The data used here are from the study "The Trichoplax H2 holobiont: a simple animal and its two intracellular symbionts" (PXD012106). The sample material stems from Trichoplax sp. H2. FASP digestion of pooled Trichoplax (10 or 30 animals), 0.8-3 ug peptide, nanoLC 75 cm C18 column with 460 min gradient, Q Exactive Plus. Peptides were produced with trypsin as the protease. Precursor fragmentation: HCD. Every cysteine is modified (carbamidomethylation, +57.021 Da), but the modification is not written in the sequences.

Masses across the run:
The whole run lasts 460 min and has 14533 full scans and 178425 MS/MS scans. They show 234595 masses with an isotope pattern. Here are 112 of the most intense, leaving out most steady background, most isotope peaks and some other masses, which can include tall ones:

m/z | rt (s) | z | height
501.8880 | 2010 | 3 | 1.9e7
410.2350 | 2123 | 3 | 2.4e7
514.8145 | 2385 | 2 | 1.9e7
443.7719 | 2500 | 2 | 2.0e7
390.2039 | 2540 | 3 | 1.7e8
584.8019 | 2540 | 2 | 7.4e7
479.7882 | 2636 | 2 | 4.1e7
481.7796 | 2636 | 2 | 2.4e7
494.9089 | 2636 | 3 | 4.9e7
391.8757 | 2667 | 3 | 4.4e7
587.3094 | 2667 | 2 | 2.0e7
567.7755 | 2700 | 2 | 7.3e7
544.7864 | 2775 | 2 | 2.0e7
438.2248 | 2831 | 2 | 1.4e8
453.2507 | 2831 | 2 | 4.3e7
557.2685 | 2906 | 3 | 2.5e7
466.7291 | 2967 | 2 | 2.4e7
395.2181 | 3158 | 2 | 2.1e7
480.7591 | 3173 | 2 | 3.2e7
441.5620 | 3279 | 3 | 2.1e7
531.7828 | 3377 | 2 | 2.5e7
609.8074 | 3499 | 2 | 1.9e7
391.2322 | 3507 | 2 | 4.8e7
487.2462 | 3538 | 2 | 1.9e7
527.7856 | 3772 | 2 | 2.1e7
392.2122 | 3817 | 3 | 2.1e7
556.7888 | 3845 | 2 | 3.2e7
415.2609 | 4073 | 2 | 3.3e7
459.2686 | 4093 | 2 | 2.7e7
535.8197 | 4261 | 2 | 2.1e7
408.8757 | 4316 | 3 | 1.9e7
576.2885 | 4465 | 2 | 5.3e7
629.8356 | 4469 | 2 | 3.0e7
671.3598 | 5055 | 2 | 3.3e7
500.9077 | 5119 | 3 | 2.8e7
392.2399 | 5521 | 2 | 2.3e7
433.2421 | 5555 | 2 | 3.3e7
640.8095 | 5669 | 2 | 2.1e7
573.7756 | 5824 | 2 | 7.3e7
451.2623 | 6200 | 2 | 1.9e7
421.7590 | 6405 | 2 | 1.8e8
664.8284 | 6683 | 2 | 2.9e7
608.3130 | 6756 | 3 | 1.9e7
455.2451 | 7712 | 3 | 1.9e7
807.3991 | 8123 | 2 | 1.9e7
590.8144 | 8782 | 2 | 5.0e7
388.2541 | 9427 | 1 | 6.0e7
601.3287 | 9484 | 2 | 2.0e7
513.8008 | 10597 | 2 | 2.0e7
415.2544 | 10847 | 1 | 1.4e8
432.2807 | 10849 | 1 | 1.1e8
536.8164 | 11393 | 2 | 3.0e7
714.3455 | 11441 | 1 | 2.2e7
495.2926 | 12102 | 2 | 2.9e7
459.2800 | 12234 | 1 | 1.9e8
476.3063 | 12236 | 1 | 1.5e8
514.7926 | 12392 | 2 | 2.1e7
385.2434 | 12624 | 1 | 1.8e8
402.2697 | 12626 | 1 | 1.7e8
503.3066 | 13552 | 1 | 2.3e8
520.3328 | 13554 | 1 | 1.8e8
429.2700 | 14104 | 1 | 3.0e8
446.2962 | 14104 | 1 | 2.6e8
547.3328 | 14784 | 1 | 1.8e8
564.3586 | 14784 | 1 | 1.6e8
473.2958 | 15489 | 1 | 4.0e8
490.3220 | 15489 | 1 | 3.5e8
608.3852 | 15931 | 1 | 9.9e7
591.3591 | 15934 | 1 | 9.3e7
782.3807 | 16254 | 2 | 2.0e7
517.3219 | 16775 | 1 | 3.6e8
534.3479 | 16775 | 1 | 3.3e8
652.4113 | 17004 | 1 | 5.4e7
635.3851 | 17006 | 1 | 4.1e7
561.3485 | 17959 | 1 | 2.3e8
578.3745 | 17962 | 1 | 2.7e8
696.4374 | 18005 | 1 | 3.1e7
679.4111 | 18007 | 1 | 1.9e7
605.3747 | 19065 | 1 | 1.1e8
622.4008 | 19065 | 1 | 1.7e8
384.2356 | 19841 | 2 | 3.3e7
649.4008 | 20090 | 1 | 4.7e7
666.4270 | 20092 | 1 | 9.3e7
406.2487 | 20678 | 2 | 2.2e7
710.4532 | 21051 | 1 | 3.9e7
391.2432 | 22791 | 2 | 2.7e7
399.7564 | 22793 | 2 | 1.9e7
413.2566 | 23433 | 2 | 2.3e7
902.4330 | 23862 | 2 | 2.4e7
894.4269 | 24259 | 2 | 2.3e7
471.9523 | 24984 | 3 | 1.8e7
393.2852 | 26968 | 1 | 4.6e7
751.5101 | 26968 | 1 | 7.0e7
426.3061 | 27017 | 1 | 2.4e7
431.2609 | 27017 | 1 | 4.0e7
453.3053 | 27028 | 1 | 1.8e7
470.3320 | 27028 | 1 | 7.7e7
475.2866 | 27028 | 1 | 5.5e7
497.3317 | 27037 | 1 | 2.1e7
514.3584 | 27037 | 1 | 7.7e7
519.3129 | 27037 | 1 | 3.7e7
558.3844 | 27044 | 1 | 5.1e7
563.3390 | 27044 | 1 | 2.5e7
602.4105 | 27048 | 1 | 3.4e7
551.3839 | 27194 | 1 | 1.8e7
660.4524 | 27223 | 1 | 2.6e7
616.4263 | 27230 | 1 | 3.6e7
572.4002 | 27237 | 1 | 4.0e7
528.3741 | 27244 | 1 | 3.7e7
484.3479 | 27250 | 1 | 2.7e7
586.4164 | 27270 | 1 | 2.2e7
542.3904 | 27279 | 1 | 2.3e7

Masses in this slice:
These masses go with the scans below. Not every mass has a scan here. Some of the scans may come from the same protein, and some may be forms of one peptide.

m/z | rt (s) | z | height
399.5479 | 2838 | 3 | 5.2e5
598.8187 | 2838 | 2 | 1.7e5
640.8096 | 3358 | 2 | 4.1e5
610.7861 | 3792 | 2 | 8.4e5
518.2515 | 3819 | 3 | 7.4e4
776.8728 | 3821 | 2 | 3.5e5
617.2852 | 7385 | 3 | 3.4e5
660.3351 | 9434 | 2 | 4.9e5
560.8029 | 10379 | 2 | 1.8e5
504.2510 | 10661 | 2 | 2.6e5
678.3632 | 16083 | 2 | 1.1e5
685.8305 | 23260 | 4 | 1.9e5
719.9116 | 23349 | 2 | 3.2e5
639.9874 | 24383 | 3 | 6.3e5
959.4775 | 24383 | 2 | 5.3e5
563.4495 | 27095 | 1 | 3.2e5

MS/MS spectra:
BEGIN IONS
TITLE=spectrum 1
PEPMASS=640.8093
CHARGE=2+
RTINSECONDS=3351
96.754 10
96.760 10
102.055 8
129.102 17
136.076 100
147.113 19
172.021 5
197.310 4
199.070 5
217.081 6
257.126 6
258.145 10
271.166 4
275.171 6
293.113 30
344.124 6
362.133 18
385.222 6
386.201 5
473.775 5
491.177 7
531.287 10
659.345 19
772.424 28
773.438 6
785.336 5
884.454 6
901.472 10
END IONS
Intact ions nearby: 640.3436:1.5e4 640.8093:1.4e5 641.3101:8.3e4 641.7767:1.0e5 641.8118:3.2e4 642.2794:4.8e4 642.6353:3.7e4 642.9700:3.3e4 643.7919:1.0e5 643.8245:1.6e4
Peak assignments:
| m/z | ion |
|---|---|
| 147.11 | y_1 +K |
| 275.17 | y_2 +Q |
| 531.29 | y_4 +QQ |
| 659.35 | y_5 +Q |
| 772.42 | y_6 +L |
| 901.47 | y_7 +E |
| 217.08 | b_2 +ES |
| 129.10 | y_1-H2O |
| 258.15 | y_2-NH3 |
| 386.20 | y_3-NH3 |
| 199.07 | b_2-H2O |
| 362.13 | b_3-H2O |
| 491.18 | b_4-H2O |
| 102.06 | a_1 |
| 257.13 | int(QQ) |
| 293.11 | int(YE) |
| 136.08 | imm(Y) |
Proposed peptide: ESYELQQQQK
Certainty: confident, 99%
From: RRM domain-containing protein (TRIADDRAFT_56865, B3RWT0, Trichoplax adhaerens)

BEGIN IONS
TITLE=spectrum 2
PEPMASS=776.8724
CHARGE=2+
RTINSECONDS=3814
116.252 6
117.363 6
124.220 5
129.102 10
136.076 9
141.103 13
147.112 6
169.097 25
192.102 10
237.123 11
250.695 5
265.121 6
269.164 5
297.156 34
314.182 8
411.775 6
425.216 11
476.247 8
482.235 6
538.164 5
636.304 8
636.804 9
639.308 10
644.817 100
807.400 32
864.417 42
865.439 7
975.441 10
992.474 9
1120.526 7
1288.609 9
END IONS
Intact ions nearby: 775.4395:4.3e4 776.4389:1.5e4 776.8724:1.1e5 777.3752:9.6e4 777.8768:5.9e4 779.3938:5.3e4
Peak assignments:
| m/z | ion |
|---|---|
| 147.11 | y_1 +K |
| 476.25 | y_5 |
| 639.31 | y_6 +Y |
| 807.40 | y_8 +PA |
| 864.42 | y_9 +G |
| 992.47 | y_10 +Q |
| 1120.53 | y_11 +Q |
| 1288.61 | y_13 +PA |
| 644.82 | y_13++ |
| 265.12 | b_2 +YT |
| 129.10 | y_1-H2O |
| 975.44 | y_10-NH3 |
| 636.30 | y_13-NH3++ |
| 237.12 | a_2 |
| 141.10 | int(PA-CO) |
| 169.10 | int(PA) |
| 297.16 | int(PAQ) |
| 425.22 | int(PAQQ) |
| 482.24 | int(PAQQG) |
| 136.08 | imm(Y) |
| 636.80 | y_13-NH3++ isotope |
Proposed peptide: YTPAQQGPAYNSGAK
Certainty: confident, 99%
From: SKI-interacting protein SKIP SNW domain-containing protein (TRIADDRAFT_51016, B3SAC1, Trichoplax adhaerens)

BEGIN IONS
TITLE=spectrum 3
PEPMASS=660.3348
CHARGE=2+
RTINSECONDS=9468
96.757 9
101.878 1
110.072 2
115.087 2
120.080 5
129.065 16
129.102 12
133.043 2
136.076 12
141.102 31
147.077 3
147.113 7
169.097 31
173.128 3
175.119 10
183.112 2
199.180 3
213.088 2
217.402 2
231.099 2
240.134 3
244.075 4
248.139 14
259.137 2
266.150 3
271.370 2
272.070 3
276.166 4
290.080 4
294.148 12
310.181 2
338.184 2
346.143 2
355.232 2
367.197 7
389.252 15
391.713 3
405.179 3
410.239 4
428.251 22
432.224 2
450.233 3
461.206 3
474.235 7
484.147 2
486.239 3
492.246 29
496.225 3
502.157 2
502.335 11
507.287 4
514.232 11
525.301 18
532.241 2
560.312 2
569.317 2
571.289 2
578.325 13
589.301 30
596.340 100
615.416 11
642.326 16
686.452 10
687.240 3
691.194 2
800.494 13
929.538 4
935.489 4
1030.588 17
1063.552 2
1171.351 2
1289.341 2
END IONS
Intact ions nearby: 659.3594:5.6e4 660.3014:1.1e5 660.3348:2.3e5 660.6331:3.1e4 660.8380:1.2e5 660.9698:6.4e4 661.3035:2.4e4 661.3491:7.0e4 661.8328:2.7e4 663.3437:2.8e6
Peak assignments:
| m/z | ion |
|---|---|
| 175.12 | y_1 +R |
| 276.17 | y_2 +T |
| 389.25 | y_3 +L |
| 502.34 | y_4 +L |
| 615.42 | y_5 +L |
| 686.45 | y_6 +A |
| 800.49 | y_7 +N |
| 929.54 | y_8 +E |
| 1030.59 | y_9 +T |
| 290.08 | b_2 +EC |
| 259.14 | y_2-NH3 |
| 507.29 | y_9-NH3++ |
| 272.07 | b_2-H2O |
| 502.16 | b_4-H2O |
| 687.24 | b_6-H2O |
| 133.04 | imm(C(cam)) |
Proposed peptide: ECTENALLLTR
Certainty: confident, 99%
From: RRM domain-containing protein (TRIADDRAFT_56865, B3RWT0, Trichoplax adhaerens)

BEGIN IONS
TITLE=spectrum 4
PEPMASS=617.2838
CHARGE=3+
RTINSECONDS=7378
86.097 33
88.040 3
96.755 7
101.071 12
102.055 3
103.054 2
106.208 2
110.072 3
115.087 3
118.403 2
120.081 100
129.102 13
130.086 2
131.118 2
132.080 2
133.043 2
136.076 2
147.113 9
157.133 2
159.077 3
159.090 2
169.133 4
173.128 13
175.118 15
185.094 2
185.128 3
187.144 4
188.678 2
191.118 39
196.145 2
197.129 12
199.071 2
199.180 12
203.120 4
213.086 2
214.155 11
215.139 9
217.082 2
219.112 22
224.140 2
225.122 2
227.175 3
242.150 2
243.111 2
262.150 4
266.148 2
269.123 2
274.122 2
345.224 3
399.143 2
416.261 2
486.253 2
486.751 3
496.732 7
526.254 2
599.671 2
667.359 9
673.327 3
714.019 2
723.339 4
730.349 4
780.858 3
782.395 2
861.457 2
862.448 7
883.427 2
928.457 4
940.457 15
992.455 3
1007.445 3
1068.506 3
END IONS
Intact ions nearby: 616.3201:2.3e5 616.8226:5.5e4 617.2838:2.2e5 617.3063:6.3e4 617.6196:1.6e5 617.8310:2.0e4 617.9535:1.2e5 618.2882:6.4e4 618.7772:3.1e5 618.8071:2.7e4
Peak assignments:
| m/z | ion |
|---|---|
| 175.12 | y_1 +R |
| 416.26 | y_3 +LQ |
| 667.36 | y_5 +HN |
| 782.40 | y_6 +D |
| 883.43 | y_7 +T |
| 940.46 | y_8 +G |
| 1068.51 | y_9 +Q |
| 723.34 | y_12++ +TEF |
| 780.86 | y_13++ +D |
| 219.11 | b_2 +FA |
| 526.25 | y_9-NH3++ |
| 191.12 | a_2 |
| 262.15 | a_3 |
| 159.08 | int(GT) |
| 199.07 | int(DT-H2O) |
| 214.16 | int(LQ-CO) |
| 217.08 | int(DT) |
| 242.15 | int(LQ) |
| 86.10 | imm(L/I) |
| 88.04 | imm(D) |
| 101.07 | imm(Q) |
| 102.06 | imm(E) |
| 110.07 | imm(H) |
| 120.08 | imm(F) |
Proposed peptide: FAADTEFQGTDHNLQR
Certainty: probable, 90%
From: SKI-interacting protein SKIP SNW domain-containing protein (TRIADDRAFT_51016, B3SAC1, Trichoplax adhaerens)

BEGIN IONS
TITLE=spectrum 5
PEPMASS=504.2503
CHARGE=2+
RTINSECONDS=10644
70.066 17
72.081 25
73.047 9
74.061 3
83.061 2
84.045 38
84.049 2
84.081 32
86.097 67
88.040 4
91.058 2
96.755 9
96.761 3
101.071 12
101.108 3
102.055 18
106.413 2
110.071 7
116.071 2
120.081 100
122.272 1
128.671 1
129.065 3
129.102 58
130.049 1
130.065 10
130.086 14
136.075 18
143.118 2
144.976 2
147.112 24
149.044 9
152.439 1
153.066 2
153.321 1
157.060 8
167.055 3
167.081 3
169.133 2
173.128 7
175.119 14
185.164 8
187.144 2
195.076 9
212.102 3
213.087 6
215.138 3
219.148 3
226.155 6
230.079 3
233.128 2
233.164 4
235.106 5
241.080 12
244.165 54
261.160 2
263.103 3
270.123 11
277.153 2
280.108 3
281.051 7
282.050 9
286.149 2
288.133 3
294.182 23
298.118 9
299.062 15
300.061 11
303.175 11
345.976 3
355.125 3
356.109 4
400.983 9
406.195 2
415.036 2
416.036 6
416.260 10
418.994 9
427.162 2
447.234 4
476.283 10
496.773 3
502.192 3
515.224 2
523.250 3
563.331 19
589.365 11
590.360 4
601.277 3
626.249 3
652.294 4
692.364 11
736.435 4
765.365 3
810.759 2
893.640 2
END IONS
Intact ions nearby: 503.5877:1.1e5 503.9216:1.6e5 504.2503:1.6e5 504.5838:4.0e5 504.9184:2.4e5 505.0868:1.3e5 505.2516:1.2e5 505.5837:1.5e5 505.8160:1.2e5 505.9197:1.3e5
Peak assignments:
| m/z | ion |
|---|---|
| 175.12 | y_1 +R |
| 303.18 | y_2 +Q |
| 416.26 | y_3 +I |
| 563.33 | y_4 +F |
| 692.36 | y_5 +E |
| 286.15 | y_2-NH3 |
| 298.12 | b_2-H2O |
| 427.16 | b_3-H2O |
| 102.06 | a_1 |
| 288.13 | a_2 |
| 84.05 | imm(E-H2O) |
| 86.10 | imm(L/I) |
| 101.07 | imm(Q) |
| 120.08 | imm(F) |
Proposed peptide: EWEFIQR
Certainty: probable, 95%
From: RRM domain-containing protein (TRIADDRAFT_56865, B3RWT0, Trichoplax adhaerens)

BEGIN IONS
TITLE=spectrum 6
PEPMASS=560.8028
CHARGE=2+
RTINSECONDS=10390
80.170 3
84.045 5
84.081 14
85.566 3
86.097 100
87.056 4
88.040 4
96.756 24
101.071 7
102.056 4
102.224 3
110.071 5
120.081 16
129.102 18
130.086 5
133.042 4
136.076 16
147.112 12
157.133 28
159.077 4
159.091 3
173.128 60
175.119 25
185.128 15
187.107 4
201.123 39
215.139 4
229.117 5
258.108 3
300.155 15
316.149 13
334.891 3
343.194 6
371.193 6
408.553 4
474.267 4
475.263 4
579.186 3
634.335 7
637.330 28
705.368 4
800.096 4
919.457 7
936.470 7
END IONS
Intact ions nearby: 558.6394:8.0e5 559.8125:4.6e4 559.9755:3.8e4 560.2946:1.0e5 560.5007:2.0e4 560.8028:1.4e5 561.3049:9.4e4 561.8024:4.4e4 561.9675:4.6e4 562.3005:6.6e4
Peak assignments:
| m/z | ion |
|---|---|
| 175.12 | y_1 +R |
| 474.27 | y_4 +IAD |
| 637.33 | y_5 +Y |
| 936.47 | y_8 +DAL |
| 185.13 | b_2 +LA |
| 300.16 | b_3 +D |
| 371.19 | b_4 +A |
| 919.46 | y_8-NH3 |
| 157.13 | a_2 |
| 258.11 | int(ADA) |
| 86.10 | imm(L/I) |
| 88.04 | imm(D) |
| 136.08 | imm(Y) |
Proposed peptide: LADALYIADR
Certainty: confident, 99%
From: SKI-interacting protein SKIP SNW domain-containing protein (TRIADDRAFT_51016, B3SAC1, Trichoplax adhaerens)

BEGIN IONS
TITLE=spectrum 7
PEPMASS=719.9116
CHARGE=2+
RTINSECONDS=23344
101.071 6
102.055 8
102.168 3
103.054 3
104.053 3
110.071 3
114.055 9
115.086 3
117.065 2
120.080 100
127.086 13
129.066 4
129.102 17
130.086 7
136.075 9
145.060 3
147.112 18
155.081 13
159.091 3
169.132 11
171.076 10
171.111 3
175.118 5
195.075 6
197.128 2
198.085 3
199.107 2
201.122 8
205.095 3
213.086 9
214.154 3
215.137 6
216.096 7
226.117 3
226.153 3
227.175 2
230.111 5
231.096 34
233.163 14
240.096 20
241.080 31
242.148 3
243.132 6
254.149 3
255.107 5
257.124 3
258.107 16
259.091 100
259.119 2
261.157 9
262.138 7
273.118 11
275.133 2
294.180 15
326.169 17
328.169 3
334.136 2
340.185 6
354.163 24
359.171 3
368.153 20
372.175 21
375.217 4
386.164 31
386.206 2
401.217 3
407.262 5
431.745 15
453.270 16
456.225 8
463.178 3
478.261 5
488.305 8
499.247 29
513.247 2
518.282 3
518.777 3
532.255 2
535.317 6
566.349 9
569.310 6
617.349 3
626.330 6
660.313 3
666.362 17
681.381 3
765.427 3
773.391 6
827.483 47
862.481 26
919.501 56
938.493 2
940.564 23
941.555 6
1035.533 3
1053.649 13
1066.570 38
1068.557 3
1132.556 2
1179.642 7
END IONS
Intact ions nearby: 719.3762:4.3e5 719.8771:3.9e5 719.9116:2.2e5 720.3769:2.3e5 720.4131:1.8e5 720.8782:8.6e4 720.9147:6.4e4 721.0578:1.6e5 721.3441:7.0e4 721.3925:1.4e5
Peak assignments:
| m/z | ion |
|---|---|
| 147.11 | y_1 +K |
| 262.14 | y_2 +D |
| 375.22 | y_3 +I |
| 488.31 | y_4 +L |
| 617.35 | y_5 +E |
| 827.48 | y_7 +PL |
| 940.56 | y_8 +L |
| 1053.65 | y_9 +L |
| 114.06 | b_1 +(+42.01)-A |
| 171.08 | b_2 +G |
| 258.11 | b_3 +S |
| 386.16 | b_4 +Q |
| 499.25 | b_5 +L |
| 129.10 | y_1-H2O |
| 130.09 | y_1-NH3 |
| 240.10 | b_3-H2O |
| 368.15 | b_4-H2O |
| 230.11 | a_3 |
| 255.11 | int(GSQ-H2O) |
| 273.12 | int(GSQ) |
| 340.19 | int(PLE) |
| 453.27 | int(LPLE) |
| 566.35 | int(PLELI) |
| 681.38 | int(PLELID) |
| 101.07 | imm(Q) |
| 102.06 | imm(E) |
Proposed peptide: (+42.01)-AGSQLLPLELIDK
Certainty: confident, 99%
From: U6 snRNA-associated Sm-like protein LSm5 (LSM5, B3RRW7, Trichoplax adhaerens)
Probable second peptide in the scan: EEIFGPVMQIFK (2+, m/z 719.38): b_2 259.09, y_2 294.18, b_3 372.18, y_3 407.26, y_4 535.32, y_5 666.36, y_6 765.43, y_7 862.48, y_8 919.50, y_9 1066.57

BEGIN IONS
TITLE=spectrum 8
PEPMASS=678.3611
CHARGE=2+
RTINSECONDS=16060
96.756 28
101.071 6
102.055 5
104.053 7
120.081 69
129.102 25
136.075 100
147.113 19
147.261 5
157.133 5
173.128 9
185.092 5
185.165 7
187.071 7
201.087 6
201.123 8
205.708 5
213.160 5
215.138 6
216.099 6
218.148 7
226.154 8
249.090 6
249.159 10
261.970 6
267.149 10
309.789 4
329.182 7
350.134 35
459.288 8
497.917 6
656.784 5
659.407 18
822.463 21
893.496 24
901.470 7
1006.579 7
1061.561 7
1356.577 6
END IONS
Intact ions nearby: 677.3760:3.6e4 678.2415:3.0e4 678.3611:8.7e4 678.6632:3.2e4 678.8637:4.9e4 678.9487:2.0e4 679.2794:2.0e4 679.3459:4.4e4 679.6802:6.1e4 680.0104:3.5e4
Peak assignments:
| m/z | ion |
|---|---|
| 147.11 | y_1 +K |
| 218.15 | y_2 +A |
| 459.29 | y_4 +LQ |
| 659.41 | y_6 +SL |
| 822.46 | y_7 +Y |
| 893.50 | y_8 +A |
| 1006.58 | y_9 +L |
| 187.07 | b_2 +DA |
| 350.13 | b_3 +Y |
| 129.10 | y_1-H2O |
| 201.12 | y_2-NH3 |
| 329.18 | y_3-NH3 |
| 101.07 | imm(Q) |
| 136.08 | imm(Y) |
Proposed peptide: DAYLAYSLLQAK
Certainty: confident, 99%
From: TraB domain-containing protein (TRIADDRAFT_56378, B3RXY9, Trichoplax adhaerens)

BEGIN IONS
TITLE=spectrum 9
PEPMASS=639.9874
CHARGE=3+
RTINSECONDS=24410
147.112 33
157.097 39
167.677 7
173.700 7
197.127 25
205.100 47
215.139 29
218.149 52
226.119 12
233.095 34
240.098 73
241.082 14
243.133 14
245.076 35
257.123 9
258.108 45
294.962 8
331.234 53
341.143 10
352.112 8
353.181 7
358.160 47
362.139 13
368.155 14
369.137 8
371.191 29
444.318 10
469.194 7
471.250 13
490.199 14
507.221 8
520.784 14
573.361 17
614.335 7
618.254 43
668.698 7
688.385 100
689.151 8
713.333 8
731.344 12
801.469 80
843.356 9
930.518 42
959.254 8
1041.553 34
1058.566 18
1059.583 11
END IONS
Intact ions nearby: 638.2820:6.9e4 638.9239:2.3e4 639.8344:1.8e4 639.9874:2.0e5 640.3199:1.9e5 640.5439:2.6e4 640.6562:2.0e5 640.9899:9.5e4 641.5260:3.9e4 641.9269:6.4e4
Peak assignments:
| m/z | ion |
|---|---|
| 147.11 | y_1 +K |
| 218.15 | y_2 +A |
| 331.23 | y_3 +L |
| 444.32 | y_4 +I |
| 573.36 | y_5 +E |
| 688.39 | y_6 +D |
| 801.47 | y_7 +I |
| 930.52 | y_8 +E |
| 1058.57 | y_9 +Q |
| 233.10 | b_2 +TM |
| 362.14 | b_3 +E |
| 490.20 | b_4 +Q |
| 618.25 | b_5 +Q |
| 731.34 | b_6 +L |
| 1041.55 | y_9-NH3 |
| 520.78 | y_9-H2O++ |
| 713.33 | b_6-H2O |
| 843.36 | b_7-NH3 |
| 205.10 | a_2 |
| 215.14 | int(LE-CO) |
| 240.10 | int(EQ-H2O) |
| 243.13 | int(LE) |
| 245.08 | int(DE) |
| 257.12 | int(QQ) |
| 258.11 | int(EQ) |
| 353.18 | int(QLE-H2O) |
| 358.16 | int(EID) |
| 371.19 | int(QLE) |
Proposed peptide: TMEQQLEQEIDEILAK
Certainty: confident, 99%
From: RRM domain-containing protein (TRIADDRAFT_56865, B3RWT0, Trichoplax adhaerens)

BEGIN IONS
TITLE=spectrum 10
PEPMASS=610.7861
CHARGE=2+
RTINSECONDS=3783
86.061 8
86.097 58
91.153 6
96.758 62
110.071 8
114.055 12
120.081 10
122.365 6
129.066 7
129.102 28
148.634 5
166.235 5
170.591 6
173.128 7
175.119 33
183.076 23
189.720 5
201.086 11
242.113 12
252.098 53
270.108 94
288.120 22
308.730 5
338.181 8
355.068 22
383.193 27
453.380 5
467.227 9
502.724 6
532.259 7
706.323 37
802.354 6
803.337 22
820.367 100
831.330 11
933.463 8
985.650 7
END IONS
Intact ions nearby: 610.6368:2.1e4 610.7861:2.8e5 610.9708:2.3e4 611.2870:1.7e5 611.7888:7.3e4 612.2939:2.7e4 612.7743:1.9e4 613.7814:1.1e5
Peak assignments:
| m/z | ion |
|---|---|
| 175.12 | y_1 +R |
| 338.18 | y_2 +Y |
| 532.26 | y_4 +GH |
| 706.32 | y_6 +SS |
| 820.37 | y_7 +N |
| 933.46 | y_8 +I |
| 467.23 | y_8++ |
| 114.06 | b_1 +(+42.01)-A |
| 201.09 | b_2 +S |
| 288.12 | b_3 +S |
| 802.35 | y_7-H2O |
| 803.34 | y_7-NH3 |
| 183.08 | b_2-H2O |
| 270.11 | b_3-H2O |
| 383.19 | b_4-H2O |
| 86.06 | a_1 |
| 86.10 | imm(L/I) |
| 110.07 | imm(H) |
Proposed peptide: (+42.01)-ASSINSSGHYR
Certainty: confident, 99%
From: RRM domain-containing protein (TRIADDRAFT_56865, B3RWT0, Trichoplax adhaerens)

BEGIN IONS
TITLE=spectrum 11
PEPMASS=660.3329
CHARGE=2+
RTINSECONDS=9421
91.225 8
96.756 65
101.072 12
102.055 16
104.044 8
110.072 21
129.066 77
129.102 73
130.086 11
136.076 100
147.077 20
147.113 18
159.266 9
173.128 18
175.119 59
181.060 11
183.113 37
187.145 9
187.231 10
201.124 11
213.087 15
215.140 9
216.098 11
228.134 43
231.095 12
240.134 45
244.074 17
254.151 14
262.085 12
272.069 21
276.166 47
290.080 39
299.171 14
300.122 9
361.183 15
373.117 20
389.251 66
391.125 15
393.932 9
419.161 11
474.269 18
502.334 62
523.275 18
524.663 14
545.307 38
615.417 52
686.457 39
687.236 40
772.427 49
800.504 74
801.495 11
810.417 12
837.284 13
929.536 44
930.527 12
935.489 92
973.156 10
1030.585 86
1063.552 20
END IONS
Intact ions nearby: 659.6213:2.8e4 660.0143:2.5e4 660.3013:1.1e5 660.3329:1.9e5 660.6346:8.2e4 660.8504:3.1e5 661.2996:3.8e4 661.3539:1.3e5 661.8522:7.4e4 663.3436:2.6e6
The same precursor as scan 3. Recurring here: that scan's y_2, y_3, y_4, y_5, y_6, y_7, y_8 and y_9.
Peak assignments:
| m/z | ion |
|---|---|
| 175.12 | y_1 +R |
| 276.17 | y_2 +T |
| 389.25 | y_3 +L |
| 502.33 | y_4 +L |
| 615.42 | y_5 +L |
| 686.46 | y_6 +A |
| 800.50 | y_7 +N |
| 929.54 | y_8 +E |
| 1030.59 | y_9 +T |
| 290.08 | b_2 +EC |
| 391.13 | b_3 +T |
| 272.07 | b_2-H2O |
| 373.12 | b_3-H2O |
| 687.24 | b_6-H2O |
| 102.06 | a_1 |
| 262.09 | a_2 |
| 299.17 | int(NAL) |
Proposed peptide: ECTENALLLTR
Certainty: confident, 99%
From: RRM domain-containing protein (TRIADDRAFT_56865, B3RWT0, Trichoplax adhaerens)

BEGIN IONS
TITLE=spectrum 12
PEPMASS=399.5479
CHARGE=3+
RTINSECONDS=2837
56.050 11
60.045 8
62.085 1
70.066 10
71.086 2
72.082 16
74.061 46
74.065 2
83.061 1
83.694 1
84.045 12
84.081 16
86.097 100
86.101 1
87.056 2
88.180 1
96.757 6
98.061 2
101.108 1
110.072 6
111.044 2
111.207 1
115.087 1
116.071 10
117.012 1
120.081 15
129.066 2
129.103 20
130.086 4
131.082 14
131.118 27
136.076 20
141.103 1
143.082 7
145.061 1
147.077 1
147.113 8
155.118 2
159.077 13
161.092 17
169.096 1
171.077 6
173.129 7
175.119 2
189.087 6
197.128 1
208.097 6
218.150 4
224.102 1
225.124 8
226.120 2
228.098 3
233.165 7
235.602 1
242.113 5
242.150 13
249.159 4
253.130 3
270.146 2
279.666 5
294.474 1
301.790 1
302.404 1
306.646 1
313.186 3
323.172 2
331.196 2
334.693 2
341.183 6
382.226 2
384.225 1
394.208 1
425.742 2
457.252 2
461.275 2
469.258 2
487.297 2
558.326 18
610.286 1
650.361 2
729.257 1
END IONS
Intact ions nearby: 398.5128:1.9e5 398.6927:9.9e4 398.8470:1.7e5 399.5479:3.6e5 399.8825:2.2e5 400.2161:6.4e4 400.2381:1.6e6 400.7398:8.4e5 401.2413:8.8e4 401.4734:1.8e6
Peak assignments:
| m/z | ion |
|---|---|
| 147.11 | y_1 +K |
| 74.06 | y_1++ |
| 331.20 | y_3 +PS |
| 487.30 | y_4 +R |
| 650.36 | y_5 +Y |
| 382.23 | y_6++ +I |
| 425.74 | y_7++ +S |
| 469.26 | y_8++ +S |
| 189.09 | b_2 +TS |
| 129.10 | y_1-H2O |
| 130.09 | y_1-NH3 |
| 313.19 | y_3-H2O |
| 171.08 | b_2-H2O |
| 242.11 | b_3-H2O |
| 161.09 | a_2 |
| 131.08 | int(SA-CO) |
| 159.08 | int(SA) |
| 60.05 | imm(S) |
| 70.07 | imm(P) |
| 84.08 | imm(K-NH3) |
| 86.10 | imm(L/I) |
| 101.11 | imm(K) |
| 136.08 | imm(Y) |
Proposed peptide: TSASSIYRPSK
Certainty: confident, 99%
From: SKI-interacting protein SKIP SNW domain-containing protein (TRIADDRAFT_51016, B3SAC1, Trichoplax adhaerens)

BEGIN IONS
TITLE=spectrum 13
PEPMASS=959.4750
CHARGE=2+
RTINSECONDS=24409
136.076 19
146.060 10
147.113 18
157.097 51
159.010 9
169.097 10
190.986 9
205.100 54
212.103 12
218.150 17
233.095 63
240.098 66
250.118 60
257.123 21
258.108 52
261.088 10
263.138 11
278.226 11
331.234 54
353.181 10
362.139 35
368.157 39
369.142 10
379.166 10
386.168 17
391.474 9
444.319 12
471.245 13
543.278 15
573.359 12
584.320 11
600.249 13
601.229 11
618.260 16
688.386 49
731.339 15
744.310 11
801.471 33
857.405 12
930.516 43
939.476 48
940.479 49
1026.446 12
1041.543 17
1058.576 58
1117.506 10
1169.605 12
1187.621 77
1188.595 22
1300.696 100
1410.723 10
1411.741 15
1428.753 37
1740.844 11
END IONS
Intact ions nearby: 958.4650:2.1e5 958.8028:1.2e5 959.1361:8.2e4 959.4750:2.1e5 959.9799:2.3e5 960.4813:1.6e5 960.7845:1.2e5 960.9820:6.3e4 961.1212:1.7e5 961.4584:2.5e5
The same neutral mass as scan 9, in a different charge state and at about the same time. Shared peaks include scan 9's y_2, y_3, y_4, y_5, y_6, y_7, y_8 and y_9.
Peak assignments:
| m/z | ion |
|---|---|
| 147.11 | y_1 +K |
| 218.15 | y_2 +A |
| 331.23 | y_3 +L |
| 444.32 | y_4 +I |
| 573.36 | y_5 +E |
| 688.39 | y_6 +D |
| 801.47 | y_7 +I |
| 930.52 | y_8 +E |
| 1058.58 | y_9 +Q |
| 1187.62 | y_10 +E |
| 1300.70 | y_11 +L |
| 1428.75 | y_12 +Q |
| 233.10 | b_2 +TM |
| 362.14 | b_3 +E |
| 618.26 | b_5 +QQ |
| 731.34 | b_6 +L |
| 1041.54 | y_9-NH3 |
| 1169.61 | y_10-H2O |
| 1411.74 | y_12-NH3 |
| 600.25 | b_5-H2O |
| 601.23 | b_5-NH3 |
| 205.10 | a_2 |
| 240.10 | int(EQ-H2O) |
| 257.12 | int(QQ) |
| 258.11 | int(EQ) |
| 261.09 | int(ME) |
| 368.16 | int(EQQ-H2O) |
| 386.17 | int(EQQ) |
| 471.25 | int(IDEI) |
Proposed peptide: TMEQQLEQEIDEILAK
Certainty: confident, 99%
From: RRM domain-containing protein (TRIADDRAFT_56865, B3RWT0, Trichoplax adhaerens)

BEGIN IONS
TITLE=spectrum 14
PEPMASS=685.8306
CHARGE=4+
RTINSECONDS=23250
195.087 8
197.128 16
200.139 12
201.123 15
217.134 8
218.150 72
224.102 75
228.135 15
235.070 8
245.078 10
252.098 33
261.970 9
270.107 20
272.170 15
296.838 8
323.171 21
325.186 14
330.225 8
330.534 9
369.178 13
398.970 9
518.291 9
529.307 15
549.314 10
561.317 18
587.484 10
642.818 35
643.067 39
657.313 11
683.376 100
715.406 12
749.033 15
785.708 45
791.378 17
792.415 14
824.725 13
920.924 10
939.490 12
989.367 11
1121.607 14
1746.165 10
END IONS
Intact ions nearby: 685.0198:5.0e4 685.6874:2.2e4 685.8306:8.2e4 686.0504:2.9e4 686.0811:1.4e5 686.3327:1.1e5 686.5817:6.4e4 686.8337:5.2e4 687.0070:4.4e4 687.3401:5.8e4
Peak assignments:
| m/z | ion |
|---|---|
| 218.15 | y_2 +AK |
| 561.32 | y_5 +LTE |
| 1121.61 | y_10 |
| 683.38 | y_12++ +PF |
| 791.38 | y_20+++ |
| 642.82 | y_22++++ +PV |
| 270.11 | b_3 +DGP |
| 369.18 | b_4 +V |
| 200.14 | y_2-H2O |
| 201.12 | y_2-NH3 |
| 252.10 | b_3-H2O |
| 325.19 | int(PVQ) |
| 643.07 | y_22++++ isotope |
Proposed peptide: DGPVQFEKDEDDPFGLDKFLTEAK
Certainty: probable, 90%
From: SKI-interacting protein SKIP SNW domain-containing protein (TRIADDRAFT_51016, B3SAC1, Trichoplax adhaerens)

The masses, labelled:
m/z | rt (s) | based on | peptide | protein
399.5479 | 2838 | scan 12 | TSASSIYRPSK | SKI-interacting protein SKIP SNW domain-containing protein (B3SAC1)
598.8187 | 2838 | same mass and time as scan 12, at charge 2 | TSASSIYRPSK | SKI-interacting protein SKIP SNW domain-containing protein (B3SAC1)
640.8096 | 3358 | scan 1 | ESYELQQQQK | RRM domain-containing protein (B3RWT0)
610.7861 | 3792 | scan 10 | (+42.01)-ASSINSSGHYR | RRM domain-containing protein (B3RWT0)
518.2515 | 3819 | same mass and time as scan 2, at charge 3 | YTPAQQGPAYNSGAK | SKI-interacting protein SKIP SNW domain-containing protein (B3SAC1)
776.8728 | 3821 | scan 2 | YTPAQQGPAYNSGAK | SKI-interacting protein SKIP SNW domain-containing protein (B3SAC1)
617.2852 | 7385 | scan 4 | FAADTEFQGTDHNLQR | SKI-interacting protein SKIP SNW domain-containing protein (B3SAC1)
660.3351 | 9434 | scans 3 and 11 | ECTENALLLTR | RRM domain-containing protein (B3RWT0)
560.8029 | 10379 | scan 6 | LADALYIADR | SKI-interacting protein SKIP SNW domain-containing protein (B3SAC1)
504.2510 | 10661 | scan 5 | EWEFIQR | RRM domain-containing protein (B3RWT0)
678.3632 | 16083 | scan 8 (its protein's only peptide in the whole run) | DAYLAYSLLQAK | TraB domain-containing protein (B3RXY9) (rests on one peptide)
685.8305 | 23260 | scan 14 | DGPVQFEKDEDDPFGLDKFLTEAK | SKI-interacting protein SKIP SNW domain-containing protein (B3SAC1)
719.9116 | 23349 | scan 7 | (+42.01)-AGSQLLPLELIDK | LSM5
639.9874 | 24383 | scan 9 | TMEQQLEQEIDEILAK | RRM domain-containing protein (B3RWT0)
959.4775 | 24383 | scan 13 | TMEQQLEQEIDEILAK | RRM domain-containing protein (B3RWT0)
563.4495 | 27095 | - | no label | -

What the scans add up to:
- Scans 1, 3, 5, 9, 10, 11 and 13: 5 peptides of RRM domain-containing protein (TRIADDRAFT_56865, B3RWT0, Trichoplax adhaerens). These scans cover residues 2-12, 145-155, 202-208 and 229-254 of its 403 residues.
- Scans 2, 4, 6, 12 and 14: 5 peptides of SKI-interacting protein SKIP SNW domain-containing protein (TRIADDRAFT_51016, B3SAC1, Trichoplax adhaerens). These scans cover residues 195-209, 303-312, 454-464 and 484-523 of its 542 residues.